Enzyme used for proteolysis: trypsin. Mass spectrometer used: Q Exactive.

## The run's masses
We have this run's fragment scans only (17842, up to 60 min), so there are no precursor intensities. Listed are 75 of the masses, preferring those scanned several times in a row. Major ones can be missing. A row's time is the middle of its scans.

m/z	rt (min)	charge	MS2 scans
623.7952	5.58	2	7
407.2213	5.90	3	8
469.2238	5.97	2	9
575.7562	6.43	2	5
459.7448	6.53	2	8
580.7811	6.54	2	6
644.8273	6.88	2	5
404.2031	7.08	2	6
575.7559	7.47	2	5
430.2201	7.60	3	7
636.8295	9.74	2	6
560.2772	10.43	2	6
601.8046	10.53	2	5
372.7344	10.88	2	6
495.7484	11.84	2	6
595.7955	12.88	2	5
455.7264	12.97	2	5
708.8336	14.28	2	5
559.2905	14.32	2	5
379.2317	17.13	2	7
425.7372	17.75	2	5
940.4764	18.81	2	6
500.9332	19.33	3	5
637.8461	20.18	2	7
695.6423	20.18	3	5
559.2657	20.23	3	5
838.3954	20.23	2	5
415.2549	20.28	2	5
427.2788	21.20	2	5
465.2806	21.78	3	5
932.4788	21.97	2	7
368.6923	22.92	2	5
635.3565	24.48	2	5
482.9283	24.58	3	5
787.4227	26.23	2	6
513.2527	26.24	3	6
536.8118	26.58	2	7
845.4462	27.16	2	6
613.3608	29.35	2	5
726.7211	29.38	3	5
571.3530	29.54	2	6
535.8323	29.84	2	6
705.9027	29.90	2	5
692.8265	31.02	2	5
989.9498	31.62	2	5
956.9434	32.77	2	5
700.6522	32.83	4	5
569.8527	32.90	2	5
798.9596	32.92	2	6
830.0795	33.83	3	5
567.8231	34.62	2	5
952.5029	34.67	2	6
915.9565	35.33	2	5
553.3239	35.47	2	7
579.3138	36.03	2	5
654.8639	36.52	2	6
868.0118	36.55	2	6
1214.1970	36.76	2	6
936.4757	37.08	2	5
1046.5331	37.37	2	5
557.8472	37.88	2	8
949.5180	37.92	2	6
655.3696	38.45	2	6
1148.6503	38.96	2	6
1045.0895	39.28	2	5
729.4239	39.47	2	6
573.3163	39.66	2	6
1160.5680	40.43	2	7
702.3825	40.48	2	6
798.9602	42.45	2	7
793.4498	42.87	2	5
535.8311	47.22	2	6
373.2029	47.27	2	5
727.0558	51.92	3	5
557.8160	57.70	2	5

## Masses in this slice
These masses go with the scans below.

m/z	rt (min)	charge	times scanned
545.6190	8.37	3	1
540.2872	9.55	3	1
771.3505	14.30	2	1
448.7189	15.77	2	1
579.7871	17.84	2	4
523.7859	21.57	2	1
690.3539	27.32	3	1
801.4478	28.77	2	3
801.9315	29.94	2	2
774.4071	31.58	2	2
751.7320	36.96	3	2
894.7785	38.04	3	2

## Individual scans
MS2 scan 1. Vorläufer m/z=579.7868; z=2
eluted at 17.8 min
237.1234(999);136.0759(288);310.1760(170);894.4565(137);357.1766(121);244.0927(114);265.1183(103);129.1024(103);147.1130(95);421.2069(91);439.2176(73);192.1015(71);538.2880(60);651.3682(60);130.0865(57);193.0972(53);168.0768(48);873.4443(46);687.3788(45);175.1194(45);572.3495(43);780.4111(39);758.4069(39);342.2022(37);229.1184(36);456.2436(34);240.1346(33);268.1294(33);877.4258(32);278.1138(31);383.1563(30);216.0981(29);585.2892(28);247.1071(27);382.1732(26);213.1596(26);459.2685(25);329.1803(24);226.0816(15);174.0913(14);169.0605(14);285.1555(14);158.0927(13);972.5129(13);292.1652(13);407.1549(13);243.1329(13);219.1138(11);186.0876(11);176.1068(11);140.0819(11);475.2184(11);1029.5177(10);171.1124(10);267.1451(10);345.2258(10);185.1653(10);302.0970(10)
Possible peptides:
* TYNELVEYK 99%
Peak identities: y1-H2O = 129.1024, y1-NH3 = 130.0865, Imm-Y = 136.0759, y1 = 147.1130, int. LV-CO = 185.1653, int. LV = 213.1596, int. NE-CO = 216.0981, int. NE-H2O = 226.0816, int. VE = 229.1184, a2 = 237.1234, int. EL = 243.1329, int. NE = 244.0927, b2-H2O = 247.1071, b2 = 265.1183, int. YN = 278.1138, y2-H2O = 292.1652, y2 = 310.1760, int. ELV = 342.2022, int. NEL = 357.1766, int. YNE = 407.1549, y3-H2O = 421.2069, y3 = 439.2176, int. NELV = 456.2436, y4 = 538.2880, y5 = 651.3682, y6 = 780.4111, y7-NH3 = 877.4258, y7 = 894.4565

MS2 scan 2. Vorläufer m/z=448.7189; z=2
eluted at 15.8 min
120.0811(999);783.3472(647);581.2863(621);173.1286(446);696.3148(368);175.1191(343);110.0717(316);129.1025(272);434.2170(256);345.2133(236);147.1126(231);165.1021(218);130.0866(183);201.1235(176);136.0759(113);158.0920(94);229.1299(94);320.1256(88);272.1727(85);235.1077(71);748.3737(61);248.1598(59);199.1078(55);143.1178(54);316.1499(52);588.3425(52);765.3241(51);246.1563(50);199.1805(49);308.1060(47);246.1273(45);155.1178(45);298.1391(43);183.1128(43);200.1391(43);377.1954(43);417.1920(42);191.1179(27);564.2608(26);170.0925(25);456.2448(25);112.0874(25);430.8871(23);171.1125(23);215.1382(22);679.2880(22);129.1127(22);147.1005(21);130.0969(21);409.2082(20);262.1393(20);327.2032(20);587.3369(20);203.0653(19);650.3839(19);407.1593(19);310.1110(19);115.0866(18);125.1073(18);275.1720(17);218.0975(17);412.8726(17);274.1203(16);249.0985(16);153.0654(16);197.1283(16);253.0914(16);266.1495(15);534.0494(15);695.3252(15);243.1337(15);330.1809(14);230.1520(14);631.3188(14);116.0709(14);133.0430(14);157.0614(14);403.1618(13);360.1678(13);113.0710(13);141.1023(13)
Possible peptides:
* ISDFGMAR 95%
Peak identities: Imm-R-NH3 = 112.0874, Imm-F = 120.0811, Imm-R = 129.1127, y1-NH3 = 158.0920, a2 = 173.1286, y1 = 175.1191, b2-H2O = 183.1128, b2 = 201.1235, int. SD = 203.0653, y2-NH3 = 229.1299, y2 = 246.1563, b3-H2O = 298.1391, b3 = 316.1499, int. DFG = 320.1256, y3-NH3 = 360.1678, y3 = 377.1954, int. SDFG = 407.1593, y4-NH3 = 417.1920, y4 = 434.2170, y5-NH3 = 564.2608, y5 = 581.2863, y6-NH3 = 679.2880, y6 = 696.3148, y7 = 783.3472

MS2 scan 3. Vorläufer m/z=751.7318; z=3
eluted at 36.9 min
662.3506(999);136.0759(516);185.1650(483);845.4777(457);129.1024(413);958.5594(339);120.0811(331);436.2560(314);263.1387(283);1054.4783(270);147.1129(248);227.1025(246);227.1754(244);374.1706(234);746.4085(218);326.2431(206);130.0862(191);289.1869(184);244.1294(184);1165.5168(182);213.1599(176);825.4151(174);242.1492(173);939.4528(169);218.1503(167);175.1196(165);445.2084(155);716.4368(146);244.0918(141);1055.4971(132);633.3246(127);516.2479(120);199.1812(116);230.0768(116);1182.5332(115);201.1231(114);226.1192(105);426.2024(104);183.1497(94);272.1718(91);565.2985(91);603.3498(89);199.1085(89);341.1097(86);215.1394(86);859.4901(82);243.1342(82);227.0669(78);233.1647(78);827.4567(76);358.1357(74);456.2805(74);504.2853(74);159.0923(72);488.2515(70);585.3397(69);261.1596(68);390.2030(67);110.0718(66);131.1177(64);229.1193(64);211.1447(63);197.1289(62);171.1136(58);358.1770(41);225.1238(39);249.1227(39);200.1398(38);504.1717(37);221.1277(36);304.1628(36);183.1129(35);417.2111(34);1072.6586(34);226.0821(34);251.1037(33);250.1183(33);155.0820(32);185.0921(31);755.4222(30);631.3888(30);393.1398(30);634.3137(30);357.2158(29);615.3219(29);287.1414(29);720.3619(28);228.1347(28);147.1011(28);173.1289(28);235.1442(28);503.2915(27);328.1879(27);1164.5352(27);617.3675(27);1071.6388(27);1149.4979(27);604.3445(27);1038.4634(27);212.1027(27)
Possible peptides:
* VIDKFLEILQDNYPEFAAK 99%
Peak identities: Imm-F = 120.0811, y1-H2O = 129.1024, y1-NH3 = 130.0862, Imm-Y = 136.0759, y1 = 147.1129, a2 = 185.1650, int. PE-CO = 199.1085, int. IL-CO = 199.1812, y2-H2O = 200.1398, y2-NH3 = 201.1231, b2 = 213.1599, int. LE-CO = 215.1394, y2 = 218.1503, int. LE-H2O = 225.1238, int. PE = 227.1025, int. IL = 227.1754, int. ID = 229.1193, int. DN = 230.0768, int. FL-CO = 233.1647, int. LQ = 242.1492, int. LE = 243.1342, int. QD = 244.0918, int. DK = 244.1294, int. FL = 261.1596, y3 = 289.1869, b3 = 328.1879, int. IDK = 357.2158, int. QDN = 358.1357, int. PEF = 374.1706, int. FLE = 390.2030, int. DNY = 393.1398, y4 = 436.2560, int. PEFA = 445.2084, b4 = 456.2805, int. IDKF = 504.2853, int. PEFAA = 516.2479, y5 = 565.2985, b5-H2O = 585.3397, b5 = 603.3498, y6 = 662.3506, b6 = 716.4368, y7 = 825.4151, b7 = 845.4777, y8 = 939.4528, b8 = 958.5594, y9 = 1054.4783, b9 = 1071.6388, y10-H2O = 1164.5352, y10-NH3 = 1165.5168, y10 = 1182.5332

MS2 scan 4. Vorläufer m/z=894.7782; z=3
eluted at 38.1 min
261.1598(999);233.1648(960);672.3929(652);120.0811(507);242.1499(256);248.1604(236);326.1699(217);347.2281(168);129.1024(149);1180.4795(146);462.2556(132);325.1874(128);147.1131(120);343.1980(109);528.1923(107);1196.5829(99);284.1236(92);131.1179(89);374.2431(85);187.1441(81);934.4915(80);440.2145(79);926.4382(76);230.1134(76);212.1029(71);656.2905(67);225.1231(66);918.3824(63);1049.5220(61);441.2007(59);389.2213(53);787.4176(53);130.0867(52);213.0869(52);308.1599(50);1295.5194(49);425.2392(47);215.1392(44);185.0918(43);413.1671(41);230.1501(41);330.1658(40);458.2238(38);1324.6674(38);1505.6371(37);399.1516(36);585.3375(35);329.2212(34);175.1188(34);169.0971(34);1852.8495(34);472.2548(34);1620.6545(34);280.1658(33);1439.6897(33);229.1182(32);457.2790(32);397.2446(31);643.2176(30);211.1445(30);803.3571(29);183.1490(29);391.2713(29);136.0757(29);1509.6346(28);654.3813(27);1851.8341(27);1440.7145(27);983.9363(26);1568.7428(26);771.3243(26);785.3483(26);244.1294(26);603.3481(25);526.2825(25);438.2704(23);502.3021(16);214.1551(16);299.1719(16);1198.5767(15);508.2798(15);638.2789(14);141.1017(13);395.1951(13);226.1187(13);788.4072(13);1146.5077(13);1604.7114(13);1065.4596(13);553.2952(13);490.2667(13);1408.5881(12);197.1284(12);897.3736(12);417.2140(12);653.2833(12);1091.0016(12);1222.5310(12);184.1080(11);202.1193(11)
Possible peptides:
* LFIQTIDPADEDKFDFDPLDVTK 99%
Peak identities: Imm-F = 120.0811, y1-H2O = 129.1024, y1-NH3 = 130.0867, int. PA-CO = 141.1017, y1 = 147.1131, int. PA = 169.0971, int. PL-CO = 183.1490, int. DP-CO = 185.0918, int. TI-CO = 187.1441, int. TI-H2O = 197.1284, int. QT-CO = 202.1193, int. PL = 211.1445, int. QT-H2O = 212.1029, int. DP = 213.0869, int. IQ-CO = 214.1551, int. TI = 215.1392, int. ID = 229.1182, int. QT = 230.1134, y2-H2O = 230.1501, a2 = 233.1648, int. IQ = 242.1499, int. DK = 244.1294, y2 = 248.1604, b2 = 261.1598, int. DPA = 284.1236, int. IQT-H2O = 325.1874, int. IDP = 326.1699, y3-H2O = 329.2212, int. TID = 330.1658, int. IQT = 343.1980, y3 = 347.2281, b3 = 374.2431, int. DPAD = 399.1516, int. PADE = 413.1671, int. PLDV = 425.2392, int. DPLD = 441.2007, int. QTID = 458.2238, y4 = 462.2556, int. FIQT = 490.2667, b4 = 502.3021, int. PLDVT = 526.2825, int. PADED = 528.1923, b5-H2O = 585.3375, b5 = 603.3481, y6-H2O = 654.3813, int. PADEDK = 656.2905, y6 = 672.3929, y7 = 787.4176, y16^2 = 926.4382, y8 = 934.4915, y17^2 = 983.9363, y9 = 1049.5220, y19^2 = 1091.0016, y10 = 1196.5829, y11 = 1324.6674, y12 = 1439.6897, y13 = 1568.7428

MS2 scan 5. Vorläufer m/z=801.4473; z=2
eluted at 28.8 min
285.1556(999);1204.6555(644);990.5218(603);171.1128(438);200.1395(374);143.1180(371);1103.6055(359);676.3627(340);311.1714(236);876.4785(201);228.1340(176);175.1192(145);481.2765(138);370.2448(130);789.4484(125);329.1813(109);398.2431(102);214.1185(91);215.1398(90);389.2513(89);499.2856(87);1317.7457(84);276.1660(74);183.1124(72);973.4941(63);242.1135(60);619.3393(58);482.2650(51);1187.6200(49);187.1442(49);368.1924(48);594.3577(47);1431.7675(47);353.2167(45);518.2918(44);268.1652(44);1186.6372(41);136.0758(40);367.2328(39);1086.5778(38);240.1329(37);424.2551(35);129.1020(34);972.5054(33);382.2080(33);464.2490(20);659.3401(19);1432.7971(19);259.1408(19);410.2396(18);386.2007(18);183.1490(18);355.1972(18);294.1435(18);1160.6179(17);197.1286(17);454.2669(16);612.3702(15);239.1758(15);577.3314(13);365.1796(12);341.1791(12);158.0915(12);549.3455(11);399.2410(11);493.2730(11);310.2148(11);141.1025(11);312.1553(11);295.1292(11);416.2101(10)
Possible peptides:
* AVNITINSIGTELTR 99%
Peak identities: a2 = 143.1180, y1-NH3 = 158.0915, b2 = 171.1128, y1 = 175.1192, int. IT-CO = 187.1442, int. IT-H2O = 197.1286, int. NI-CO = 200.1395, int. VN = 214.1185, int. IT = 215.1398, int. NI = 228.1340, y2-NH3 = 259.1408, y2 = 276.1660, b3 = 285.1556, int. NIT-H2O = 311.1714, int. NIT = 329.1813, a4 = 370.2448, y3 = 389.2513, b4 = 398.2431, b5-H2O = 481.2765, b5-NH3 = 482.2650, b5 = 499.2856, y4 = 518.2918, b6-H2O = 594.3577, b6 = 612.3702, y5 = 619.3393, y6-NH3 = 659.3401, y6 = 676.3627, y7 = 789.4484, y8 = 876.4785, y9-H2O = 972.5054, y9-NH3 = 973.4941, y9 = 990.5218, y10-NH3 = 1086.5778, y10 = 1103.6055, y11-H2O = 1186.6372, y11-NH3 = 1187.6200, y11 = 1204.6555, y12 = 1317.7457, y13 = 1431.7675

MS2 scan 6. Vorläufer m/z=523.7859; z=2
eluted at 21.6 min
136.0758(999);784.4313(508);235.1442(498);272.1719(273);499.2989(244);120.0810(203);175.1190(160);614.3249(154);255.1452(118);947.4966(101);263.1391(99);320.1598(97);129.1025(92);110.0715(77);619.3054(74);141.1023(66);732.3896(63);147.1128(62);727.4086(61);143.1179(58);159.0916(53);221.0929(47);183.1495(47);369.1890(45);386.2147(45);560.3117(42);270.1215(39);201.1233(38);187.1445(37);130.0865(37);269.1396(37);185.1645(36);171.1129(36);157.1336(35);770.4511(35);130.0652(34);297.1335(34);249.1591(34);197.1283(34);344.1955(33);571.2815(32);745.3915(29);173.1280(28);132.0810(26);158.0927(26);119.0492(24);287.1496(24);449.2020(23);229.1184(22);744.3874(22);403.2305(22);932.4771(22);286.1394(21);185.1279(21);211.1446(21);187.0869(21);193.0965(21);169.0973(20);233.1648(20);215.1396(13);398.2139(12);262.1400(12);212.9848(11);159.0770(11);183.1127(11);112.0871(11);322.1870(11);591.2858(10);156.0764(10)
Possible peptides:
* VYGLDINPR 99%
Peak identities: Imm-R-NH3 = 112.0871, Imm-Y = 136.0758, int. GL-CO = 143.1179, y1-NH3 = 158.0927, int. GL = 171.1129, y1 = 175.1190, int. YG-CO = 193.0965, int. LD-CO = 201.1233, int. YG = 221.0929, int. LD = 229.1184, a2 = 235.1442, y2-NH3 = 255.1452, b2 = 263.1391, y2 = 272.1719, int. GLD = 286.1394, b3 = 320.1598, y3-NH3 = 369.1890, y3 = 386.2147, int. YGLD = 449.2020, y4 = 499.2989, y5 = 614.3249, y6 = 727.4086, y7 = 784.4313, y8 = 947.4966

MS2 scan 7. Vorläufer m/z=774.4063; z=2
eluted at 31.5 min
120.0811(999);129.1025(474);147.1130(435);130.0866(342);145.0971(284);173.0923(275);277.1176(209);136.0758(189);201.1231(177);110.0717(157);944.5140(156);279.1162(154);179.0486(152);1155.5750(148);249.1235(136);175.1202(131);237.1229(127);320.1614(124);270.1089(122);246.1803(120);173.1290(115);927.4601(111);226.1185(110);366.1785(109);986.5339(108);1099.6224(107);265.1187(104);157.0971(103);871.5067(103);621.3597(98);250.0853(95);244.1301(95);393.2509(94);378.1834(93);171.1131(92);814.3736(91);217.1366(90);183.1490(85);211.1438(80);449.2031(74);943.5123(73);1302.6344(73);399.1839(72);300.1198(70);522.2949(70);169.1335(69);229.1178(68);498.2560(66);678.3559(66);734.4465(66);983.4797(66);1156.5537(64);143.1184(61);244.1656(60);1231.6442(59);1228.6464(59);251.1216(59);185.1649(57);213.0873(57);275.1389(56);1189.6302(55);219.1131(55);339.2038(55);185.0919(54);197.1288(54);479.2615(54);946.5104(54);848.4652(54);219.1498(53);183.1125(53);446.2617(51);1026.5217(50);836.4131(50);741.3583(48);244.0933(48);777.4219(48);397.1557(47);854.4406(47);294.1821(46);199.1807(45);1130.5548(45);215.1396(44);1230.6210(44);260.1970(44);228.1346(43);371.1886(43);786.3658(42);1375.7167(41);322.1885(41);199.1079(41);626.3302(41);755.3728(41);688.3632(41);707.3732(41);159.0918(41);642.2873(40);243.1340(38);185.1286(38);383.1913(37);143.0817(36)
Possible peptides:
* TAFELDHIVEFVK 99%
Peak identities: Imm-H = 110.0717, Imm-F = 120.0811, y1-H2O = 129.1025, y1-NH3 = 130.0866, a2 = 145.0971, y1 = 147.1130, b2 = 173.0923, int. LD-CO = 201.1231, int. EL-CO = 215.1396, int. AF = 219.1131, int. LD = 229.1178, int. EL = 243.1340, y2 = 246.1803, int. FE-CO = 249.1235, int. FE = 277.1176, b3 = 320.1614, int. LDH = 366.1785, y3 = 393.2509, b4 = 449.2031, int. LDHI = 479.2615, y4 = 522.2949, y5 = 621.3597, y11^2 = 688.3632, y6 = 734.4465, b7 = 814.3736, y7 = 871.5067, b8 = 927.4601, y8 = 986.5339, b9 = 1026.5217, y9 = 1099.6224, b10 = 1155.5750, y10 = 1228.6464, b11 = 1302.6344, y11 = 1375.7167

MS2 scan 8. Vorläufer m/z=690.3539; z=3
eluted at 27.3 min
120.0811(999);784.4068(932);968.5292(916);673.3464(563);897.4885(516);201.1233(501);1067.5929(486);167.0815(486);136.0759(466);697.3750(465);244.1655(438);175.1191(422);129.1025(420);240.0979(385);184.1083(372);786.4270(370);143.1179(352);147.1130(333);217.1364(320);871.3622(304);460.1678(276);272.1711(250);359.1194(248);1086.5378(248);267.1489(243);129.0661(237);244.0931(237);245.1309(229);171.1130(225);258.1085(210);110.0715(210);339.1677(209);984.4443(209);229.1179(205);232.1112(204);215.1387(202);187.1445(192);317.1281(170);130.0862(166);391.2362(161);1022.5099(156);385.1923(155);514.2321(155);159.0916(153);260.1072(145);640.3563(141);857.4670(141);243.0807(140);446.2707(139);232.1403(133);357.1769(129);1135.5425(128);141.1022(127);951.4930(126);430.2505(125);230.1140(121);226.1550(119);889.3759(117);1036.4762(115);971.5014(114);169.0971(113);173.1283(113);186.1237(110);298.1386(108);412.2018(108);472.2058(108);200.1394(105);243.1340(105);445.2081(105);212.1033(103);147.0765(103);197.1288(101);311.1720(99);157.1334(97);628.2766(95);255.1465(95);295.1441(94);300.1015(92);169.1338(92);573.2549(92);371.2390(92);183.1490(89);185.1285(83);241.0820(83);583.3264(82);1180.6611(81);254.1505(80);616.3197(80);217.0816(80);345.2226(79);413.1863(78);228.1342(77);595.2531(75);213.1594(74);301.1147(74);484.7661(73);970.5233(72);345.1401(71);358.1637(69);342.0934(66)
Possible peptides:
* QMGLTDQDIVALSGGHTLGR 99%
Peak identities: Imm-H = 110.0715, y1 = 175.1191, a2 = 232.1112, y2 = 232.1403, b2-NH3 = 243.0807, b2 = 260.1072, b3-NH3 = 300.1015, b3 = 317.1281, int. TDQ = 345.1401, y3 = 345.2226, int. QDI = 357.1769, int. DQD = 359.1194, b4-H2O = 412.2018, b4-NH3 = 413.1863, y4 = 446.2707, int. TDQD = 460.1678, int. DQDI = 472.2058, y10^2 = 484.7661, b5-NH3 = 514.2321, y5 = 583.3264, b6-H2O = 628.2766, y6 = 640.3563, y7 = 697.3750, y8 = 784.4068, b8-H2O = 871.3622, b8 = 889.3759, y9 = 897.4885, y10-NH3 = 951.4930, y10 = 968.5292, b9-H2O = 984.4443, y11 = 1067.5929, y12 = 1180.6611
Further peaks fit a co-eluting peptide: FFDNAIGMNVPR (2+, m/z 690.84): y2 = 272.1711, b2 = 295.1441, y3 = 371.2390, b5 = 595.2531, y5 = 616.3197, y6 = 673.3464, y7 = 786.4270, y8 = 857.4670, y10 = 1086.5378

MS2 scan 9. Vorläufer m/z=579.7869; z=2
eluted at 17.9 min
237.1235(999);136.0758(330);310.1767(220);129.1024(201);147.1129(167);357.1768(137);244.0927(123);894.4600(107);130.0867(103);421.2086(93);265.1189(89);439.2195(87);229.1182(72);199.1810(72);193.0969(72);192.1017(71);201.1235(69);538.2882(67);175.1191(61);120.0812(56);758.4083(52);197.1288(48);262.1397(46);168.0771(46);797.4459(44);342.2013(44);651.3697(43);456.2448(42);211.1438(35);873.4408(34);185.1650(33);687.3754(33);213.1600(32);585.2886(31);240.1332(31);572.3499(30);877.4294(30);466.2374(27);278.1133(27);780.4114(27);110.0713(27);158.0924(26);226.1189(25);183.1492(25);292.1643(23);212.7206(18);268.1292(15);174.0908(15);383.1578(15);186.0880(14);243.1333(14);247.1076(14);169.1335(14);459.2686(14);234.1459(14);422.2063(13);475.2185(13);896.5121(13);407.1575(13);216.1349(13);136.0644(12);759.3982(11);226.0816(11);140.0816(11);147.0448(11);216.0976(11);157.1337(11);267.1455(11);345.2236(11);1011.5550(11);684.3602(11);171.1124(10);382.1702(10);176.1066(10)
The same precursor as scan 1 and at about the same time. Shared peaks include scan 1's b2, y1, y2, y3, y4, y5, y6 and y7.
Possible peptides:
* TYNELVEYK 99%
Peak identities: y1-H2O = 129.1024, y1-NH3 = 130.0867, Imm-Y = 136.0758, y1 = 147.1129, int. LV-CO = 185.1650, int. VE-CO = 201.1235, int. LV = 213.1600, int. NE-CO = 216.0976, int. NE-H2O = 226.0816, int. VE = 229.1182, a2 = 237.1235, int. EL = 243.1333, int. NE = 244.0927, b2-H2O = 247.1076, b2 = 265.1189, int. YN = 278.1133, y2-H2O = 292.1643, y2 = 310.1767, int. ELV = 342.2013, int. NEL = 357.1768, int. YNE = 407.1575, y3-H2O = 421.2086, y3 = 439.2195, int. NELV = 456.2448, y4 = 538.2882, y5 = 651.3697, y6 = 780.4114, y7-NH3 = 877.4294, y7 = 894.4600

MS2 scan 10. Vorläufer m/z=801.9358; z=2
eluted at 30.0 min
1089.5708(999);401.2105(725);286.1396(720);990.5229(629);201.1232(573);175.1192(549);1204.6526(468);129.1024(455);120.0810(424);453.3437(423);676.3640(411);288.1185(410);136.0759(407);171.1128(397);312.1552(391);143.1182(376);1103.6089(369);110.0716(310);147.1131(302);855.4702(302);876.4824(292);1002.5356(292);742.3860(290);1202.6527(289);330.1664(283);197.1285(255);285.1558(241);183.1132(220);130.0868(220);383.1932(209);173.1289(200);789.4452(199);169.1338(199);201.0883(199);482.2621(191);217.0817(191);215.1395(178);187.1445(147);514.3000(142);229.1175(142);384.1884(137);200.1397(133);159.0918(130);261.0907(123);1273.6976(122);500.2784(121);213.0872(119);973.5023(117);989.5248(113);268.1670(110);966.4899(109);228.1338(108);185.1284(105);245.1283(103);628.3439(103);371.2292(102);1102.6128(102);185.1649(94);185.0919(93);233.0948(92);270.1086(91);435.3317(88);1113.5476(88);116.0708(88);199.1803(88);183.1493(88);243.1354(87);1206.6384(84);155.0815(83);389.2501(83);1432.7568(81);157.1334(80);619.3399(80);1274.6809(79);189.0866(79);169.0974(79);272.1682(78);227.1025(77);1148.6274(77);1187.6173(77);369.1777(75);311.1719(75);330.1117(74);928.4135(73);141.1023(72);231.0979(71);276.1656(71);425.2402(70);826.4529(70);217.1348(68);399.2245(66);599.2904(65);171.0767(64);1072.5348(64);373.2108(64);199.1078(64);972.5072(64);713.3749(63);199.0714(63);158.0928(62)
Relative to scan 5, the neutral mass is about 0.98 Da heavier. Recurring here: scan 5's y3, y5, y6, y7, y8, y9, y10 and y11. Moved by the same mass: scan 5's b3 to 286.1396, b4 to 399.2245, y13 to 1432.7568.
Possible peptides:
* AVN[Deamidated]ITINSIGTELTR 98%
Peak identities: a2 = 143.1182, y1-NH3 = 158.0928, b2 = 171.1128, y1 = 175.1192, int. GTE-H2O = 270.1086, y2 = 276.1656, b3 = 286.1396, int. GTE = 288.1185, int. N[Deamidated]IT-H2O = 312.1552, int. N[Deamidated]IT = 330.1664, a4 = 371.2292, y3 = 389.2501, b4 = 399.2245, b5-H2O = 482.2621, y5 = 619.3399, y6 = 676.3640, y7 = 789.4452, y8 = 876.4824, y9-H2O = 972.5072, y9-NH3 = 973.5023, y9 = 990.5229, y10 = 1103.6089, y11-NH3 = 1187.6173, y11 = 1204.6526, y13 = 1432.7568

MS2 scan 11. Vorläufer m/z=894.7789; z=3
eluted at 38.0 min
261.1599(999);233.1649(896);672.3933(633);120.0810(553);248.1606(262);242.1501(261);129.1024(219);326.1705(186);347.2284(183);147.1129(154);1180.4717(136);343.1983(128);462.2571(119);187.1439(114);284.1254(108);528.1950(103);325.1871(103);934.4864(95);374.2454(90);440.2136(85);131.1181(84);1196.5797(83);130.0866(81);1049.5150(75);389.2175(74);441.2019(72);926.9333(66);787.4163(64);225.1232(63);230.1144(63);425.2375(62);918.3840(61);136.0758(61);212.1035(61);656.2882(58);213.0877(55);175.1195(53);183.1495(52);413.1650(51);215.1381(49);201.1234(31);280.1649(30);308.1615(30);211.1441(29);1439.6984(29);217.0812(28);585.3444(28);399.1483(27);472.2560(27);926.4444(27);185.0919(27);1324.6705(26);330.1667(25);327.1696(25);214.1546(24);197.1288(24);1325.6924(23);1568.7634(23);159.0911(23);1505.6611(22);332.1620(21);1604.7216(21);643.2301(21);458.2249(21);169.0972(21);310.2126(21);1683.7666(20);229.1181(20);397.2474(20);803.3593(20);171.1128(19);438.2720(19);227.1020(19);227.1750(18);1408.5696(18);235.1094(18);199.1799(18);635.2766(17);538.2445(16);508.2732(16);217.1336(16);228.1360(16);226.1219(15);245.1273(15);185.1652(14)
Same precursor as scan 4 and at about the same time. Shared peaks include that scan's y7, y8, y9, y10, y11, y12, y13 and y16^2.
Possible peptides:
* LFIQTIDPADEDKFDFDPLDVTK 99%
Peak identities: Imm-F = 120.0810, y1-H2O = 129.1024, y1-NH3 = 130.0866, y1 = 147.1129, int. PA = 169.0972, int. PL-CO = 183.1495, int. DP-CO = 185.0919, int. TI-CO = 187.1439, int. TI-H2O = 197.1288, int. VT = 201.1234, int. PL = 211.1441, int. QT-H2O = 212.1035, int. DP = 213.0877, int. IQ-CO = 214.1546, int. TI = 215.1381, int. ID = 229.1181, int. QT = 230.1144, a2 = 233.1649, int. IQ = 242.1501, y2 = 248.1606, b2 = 261.1599, int. DPA = 284.1254, int. IQT-H2O = 325.1871, int. IDP = 326.1705, int. TID = 330.1667, int. IQT = 343.1983, y3 = 347.2284, b3 = 374.2454, int. FIQ = 389.2175, int. DPAD = 399.1483, int. PADE = 413.1650, int. PLDV = 425.2375, int. QTID = 458.2249, y4 = 462.2571, int. PADED = 528.1950, b5-H2O = 585.3444, int. PADEDK = 656.2882, y6 = 672.3933, y7 = 787.4163, y16^2 = 926.4444, y8 = 934.4864, y9 = 1049.5150, y10 = 1196.5797, y11 = 1324.6705, y12 = 1439.6984, y13 = 1568.7634, y14 = 1683.7666

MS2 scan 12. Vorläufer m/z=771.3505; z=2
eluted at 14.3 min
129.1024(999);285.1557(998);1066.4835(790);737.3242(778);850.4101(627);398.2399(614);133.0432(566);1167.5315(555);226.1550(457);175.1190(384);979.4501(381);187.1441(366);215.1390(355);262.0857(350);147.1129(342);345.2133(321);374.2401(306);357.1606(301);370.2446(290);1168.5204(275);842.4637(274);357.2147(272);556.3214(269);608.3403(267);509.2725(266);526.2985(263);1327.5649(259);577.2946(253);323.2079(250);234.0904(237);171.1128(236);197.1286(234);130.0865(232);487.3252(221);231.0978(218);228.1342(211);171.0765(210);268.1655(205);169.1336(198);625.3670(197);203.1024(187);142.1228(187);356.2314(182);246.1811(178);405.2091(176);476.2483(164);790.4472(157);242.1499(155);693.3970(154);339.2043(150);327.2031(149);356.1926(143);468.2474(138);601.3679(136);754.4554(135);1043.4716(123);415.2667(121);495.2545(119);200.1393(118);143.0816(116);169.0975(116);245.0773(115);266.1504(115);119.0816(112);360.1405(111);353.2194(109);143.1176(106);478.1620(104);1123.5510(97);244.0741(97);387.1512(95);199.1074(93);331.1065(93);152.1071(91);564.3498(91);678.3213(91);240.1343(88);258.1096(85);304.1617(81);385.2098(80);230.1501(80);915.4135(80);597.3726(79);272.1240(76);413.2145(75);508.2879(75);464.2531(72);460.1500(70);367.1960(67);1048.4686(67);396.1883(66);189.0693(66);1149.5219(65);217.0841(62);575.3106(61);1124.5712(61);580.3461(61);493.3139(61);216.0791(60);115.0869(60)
Possible peptides:
* LTC[Carbamidomethyl]TSEIC[Carbamidomethyl]TATER 99%
Peak identities: Imm-C(cam) = 133.0432, y1 = 175.1190, a2 = 187.1441, b2-H2O = 197.1286, b2 = 215.1390, y2 = 304.1617, b3-H2O = 357.1606, y3 = 405.2091, y4 = 476.2483, int. C[Carbamidomethyl]TSE = 478.1620, y5 = 577.2946, y6 = 737.3242, y7 = 850.4101, y8 = 979.4501, y9-H2O = 1048.4686, y9 = 1066.4835, y10-H2O = 1149.5219, y10 = 1167.5315, y11 = 1327.5649

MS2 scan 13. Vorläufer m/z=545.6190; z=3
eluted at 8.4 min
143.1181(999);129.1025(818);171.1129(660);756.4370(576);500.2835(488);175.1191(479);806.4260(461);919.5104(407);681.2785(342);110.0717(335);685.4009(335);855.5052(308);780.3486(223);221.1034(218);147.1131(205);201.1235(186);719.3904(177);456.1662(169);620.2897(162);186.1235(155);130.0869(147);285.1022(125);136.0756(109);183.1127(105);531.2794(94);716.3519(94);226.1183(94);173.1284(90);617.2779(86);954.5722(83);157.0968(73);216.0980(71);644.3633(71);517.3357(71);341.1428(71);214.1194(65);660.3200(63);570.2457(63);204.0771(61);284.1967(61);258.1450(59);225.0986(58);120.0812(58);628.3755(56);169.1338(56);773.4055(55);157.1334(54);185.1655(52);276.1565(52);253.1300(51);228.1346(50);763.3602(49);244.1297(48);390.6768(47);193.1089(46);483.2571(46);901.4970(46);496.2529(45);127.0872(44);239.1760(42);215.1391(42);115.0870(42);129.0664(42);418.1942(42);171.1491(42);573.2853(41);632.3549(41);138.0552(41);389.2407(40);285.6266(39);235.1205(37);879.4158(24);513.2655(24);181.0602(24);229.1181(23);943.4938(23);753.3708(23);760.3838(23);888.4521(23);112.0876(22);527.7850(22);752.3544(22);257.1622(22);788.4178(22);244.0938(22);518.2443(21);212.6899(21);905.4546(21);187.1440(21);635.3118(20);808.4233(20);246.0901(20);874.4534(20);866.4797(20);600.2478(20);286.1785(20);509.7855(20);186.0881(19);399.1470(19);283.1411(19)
Possible peptides:
* M[Oxidation]HGGGPQVVAGKPLDR 98%
Peak identities: Imm-H = 110.0717, Imm-R-NH3 = 112.0876, y1 = 175.1191, b2-CH4SO = 221.1034, int. VAG = 228.1346, int. AGK = 257.1622, int. GPQ = 283.1411, b2 = 285.1022, b7^2 = 341.1428, b8^2 = 390.6768, b4 = 399.1470, b5 = 456.1662, y4-NH3 = 483.2571, y4 = 500.2835, b7-CH4SO = 617.2779, y5 = 628.3755, b7 = 681.2785, y6 = 685.4009, b8-CH4SO = 716.3519, a8 = 752.3544, y7 = 756.4370, b8 = 780.3486, y8 = 855.5052, b9 = 879.4158, y9 = 954.5722

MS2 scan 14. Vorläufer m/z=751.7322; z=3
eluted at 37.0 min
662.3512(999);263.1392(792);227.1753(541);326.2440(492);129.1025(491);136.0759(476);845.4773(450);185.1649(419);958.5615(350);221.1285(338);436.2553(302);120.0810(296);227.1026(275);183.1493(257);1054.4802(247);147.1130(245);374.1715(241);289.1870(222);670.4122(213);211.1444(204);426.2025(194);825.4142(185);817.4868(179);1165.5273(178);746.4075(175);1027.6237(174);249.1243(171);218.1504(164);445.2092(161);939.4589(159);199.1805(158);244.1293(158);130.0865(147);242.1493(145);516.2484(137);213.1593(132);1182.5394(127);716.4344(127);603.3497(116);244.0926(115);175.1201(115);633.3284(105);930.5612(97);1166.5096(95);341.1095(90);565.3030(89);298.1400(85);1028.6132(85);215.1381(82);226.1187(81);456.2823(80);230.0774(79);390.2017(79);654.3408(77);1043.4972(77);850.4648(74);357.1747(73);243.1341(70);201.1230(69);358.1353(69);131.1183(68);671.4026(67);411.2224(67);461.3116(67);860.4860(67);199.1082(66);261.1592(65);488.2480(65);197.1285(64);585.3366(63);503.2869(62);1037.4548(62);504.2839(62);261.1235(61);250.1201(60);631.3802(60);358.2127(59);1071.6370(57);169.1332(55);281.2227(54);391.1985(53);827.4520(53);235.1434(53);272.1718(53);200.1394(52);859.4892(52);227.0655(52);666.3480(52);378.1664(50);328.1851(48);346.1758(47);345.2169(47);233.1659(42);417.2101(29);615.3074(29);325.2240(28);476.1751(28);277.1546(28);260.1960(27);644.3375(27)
Same precursor as scan 3 and at about the same time. The peaks in common include scan 3's y3, y4, y5, y6, y7, y8, y9 and y10.
Possible peptides:
* VIDKFLEILQDNYPEFAAK 99%
Peak identities: Imm-F = 120.0810, y1-H2O = 129.1025, y1-NH3 = 130.0865, Imm-Y = 136.0759, y1 = 147.1130, a2 = 185.1649, y2-H2O = 200.1394, y2-NH3 = 201.1230, b2 = 213.1593, y2 = 218.1504, y3 = 289.1870, b3 = 328.1851, int. LQD = 357.1747, int. QDN = 358.1353, int. PEF = 374.1715, int. FLE = 390.2017, int. DKF = 391.1985, y4 = 436.2553, int. PEFA = 445.2092, b4 = 456.2823, int. FLEI = 503.2869, int. IDKF = 504.2839, int. PEFAA = 516.2484, y5 = 565.3030, b5-H2O = 585.3366, b5 = 603.3497, y6-H2O = 644.3375, y6 = 662.3512, b6 = 716.4344, a7 = 817.4868, y7 = 825.4142, b7 = 845.4773, a8 = 930.5612, y8 = 939.4589, b8 = 958.5615, y9-NH3 = 1037.4548, y9 = 1054.4802, b9 = 1071.6370, y10 = 1182.5394

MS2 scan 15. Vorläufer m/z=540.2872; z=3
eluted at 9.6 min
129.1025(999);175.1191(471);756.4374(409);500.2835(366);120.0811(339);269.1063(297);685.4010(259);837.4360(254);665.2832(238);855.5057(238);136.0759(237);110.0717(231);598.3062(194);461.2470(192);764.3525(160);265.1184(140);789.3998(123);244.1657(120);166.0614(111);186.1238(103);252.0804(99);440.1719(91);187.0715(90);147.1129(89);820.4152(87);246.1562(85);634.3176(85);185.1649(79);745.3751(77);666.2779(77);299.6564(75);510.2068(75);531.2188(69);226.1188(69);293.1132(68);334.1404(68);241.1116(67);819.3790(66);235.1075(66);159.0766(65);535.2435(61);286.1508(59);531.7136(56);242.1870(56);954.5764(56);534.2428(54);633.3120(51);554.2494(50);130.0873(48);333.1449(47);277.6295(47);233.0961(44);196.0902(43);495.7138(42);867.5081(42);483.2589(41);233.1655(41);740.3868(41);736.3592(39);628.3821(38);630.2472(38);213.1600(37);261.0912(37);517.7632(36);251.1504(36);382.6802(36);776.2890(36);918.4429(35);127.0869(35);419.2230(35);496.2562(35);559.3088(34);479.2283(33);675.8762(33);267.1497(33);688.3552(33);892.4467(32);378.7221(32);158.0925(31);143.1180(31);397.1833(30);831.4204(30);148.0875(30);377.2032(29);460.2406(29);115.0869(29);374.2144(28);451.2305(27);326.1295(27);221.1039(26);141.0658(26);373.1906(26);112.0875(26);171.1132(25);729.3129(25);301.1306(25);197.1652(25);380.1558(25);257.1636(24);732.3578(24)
Against scan 13, the neutral mass is about 16.00 Da lighter. The peaks in common include that scan's y1, y4, y5, y6, y7, y8 and y9. Shifted by that mass, divided by the ion's charge: that scan's b2 to 269.1063, b5 to 440.1719, b7 to 665.2832, b7^2 to 333.1449, b8 to 764.3525.
Possible peptides:
* MHGGGPQVVAGKPLDR 99%
Peak identities: Imm-H = 110.0717, Imm-R-NH3 = 112.0875, y1-NH3 = 158.0925, y1 = 175.1191, a2 = 241.1116, int. AGK = 257.1636, b2 = 269.1063, b3 = 326.1295, b7^2 = 333.1449, y7^2 = 378.7221, b8^2 = 382.6802, b5 = 440.1719, y4-NH3 = 483.2589, y4 = 500.2835, y5 = 628.3821, b7 = 665.2832, y14^2 = 675.8762, y6 = 685.4010, a8 = 736.3592, y7 = 756.4374, b8 = 764.3525, y8 = 855.5057, y9 = 954.5764

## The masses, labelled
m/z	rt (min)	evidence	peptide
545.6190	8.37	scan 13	M[Oxidation]HGGGPQVVAGKPLDR
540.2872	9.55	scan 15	MHGGGPQVVAGKPLDR
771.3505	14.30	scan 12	LTC[Carbamidomethyl]TSEIC[Carbamidomethyl]TATER
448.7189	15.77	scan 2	ISDFGMAR
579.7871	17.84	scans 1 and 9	TYNELVEYK
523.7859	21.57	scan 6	VYGLDINPR
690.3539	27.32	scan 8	QMGLTDQDIVALSGGHTLGR
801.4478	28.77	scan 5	AVNITINSIGTELTR
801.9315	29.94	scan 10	AVN[Deamidated]ITINSIGTELTR
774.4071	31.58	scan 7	TAFELDHIVEFVK
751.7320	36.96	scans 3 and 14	VIDKFLEILQDNYPEFAAK
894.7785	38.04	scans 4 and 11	LFIQTIDPADEDKFDFDPLDVTK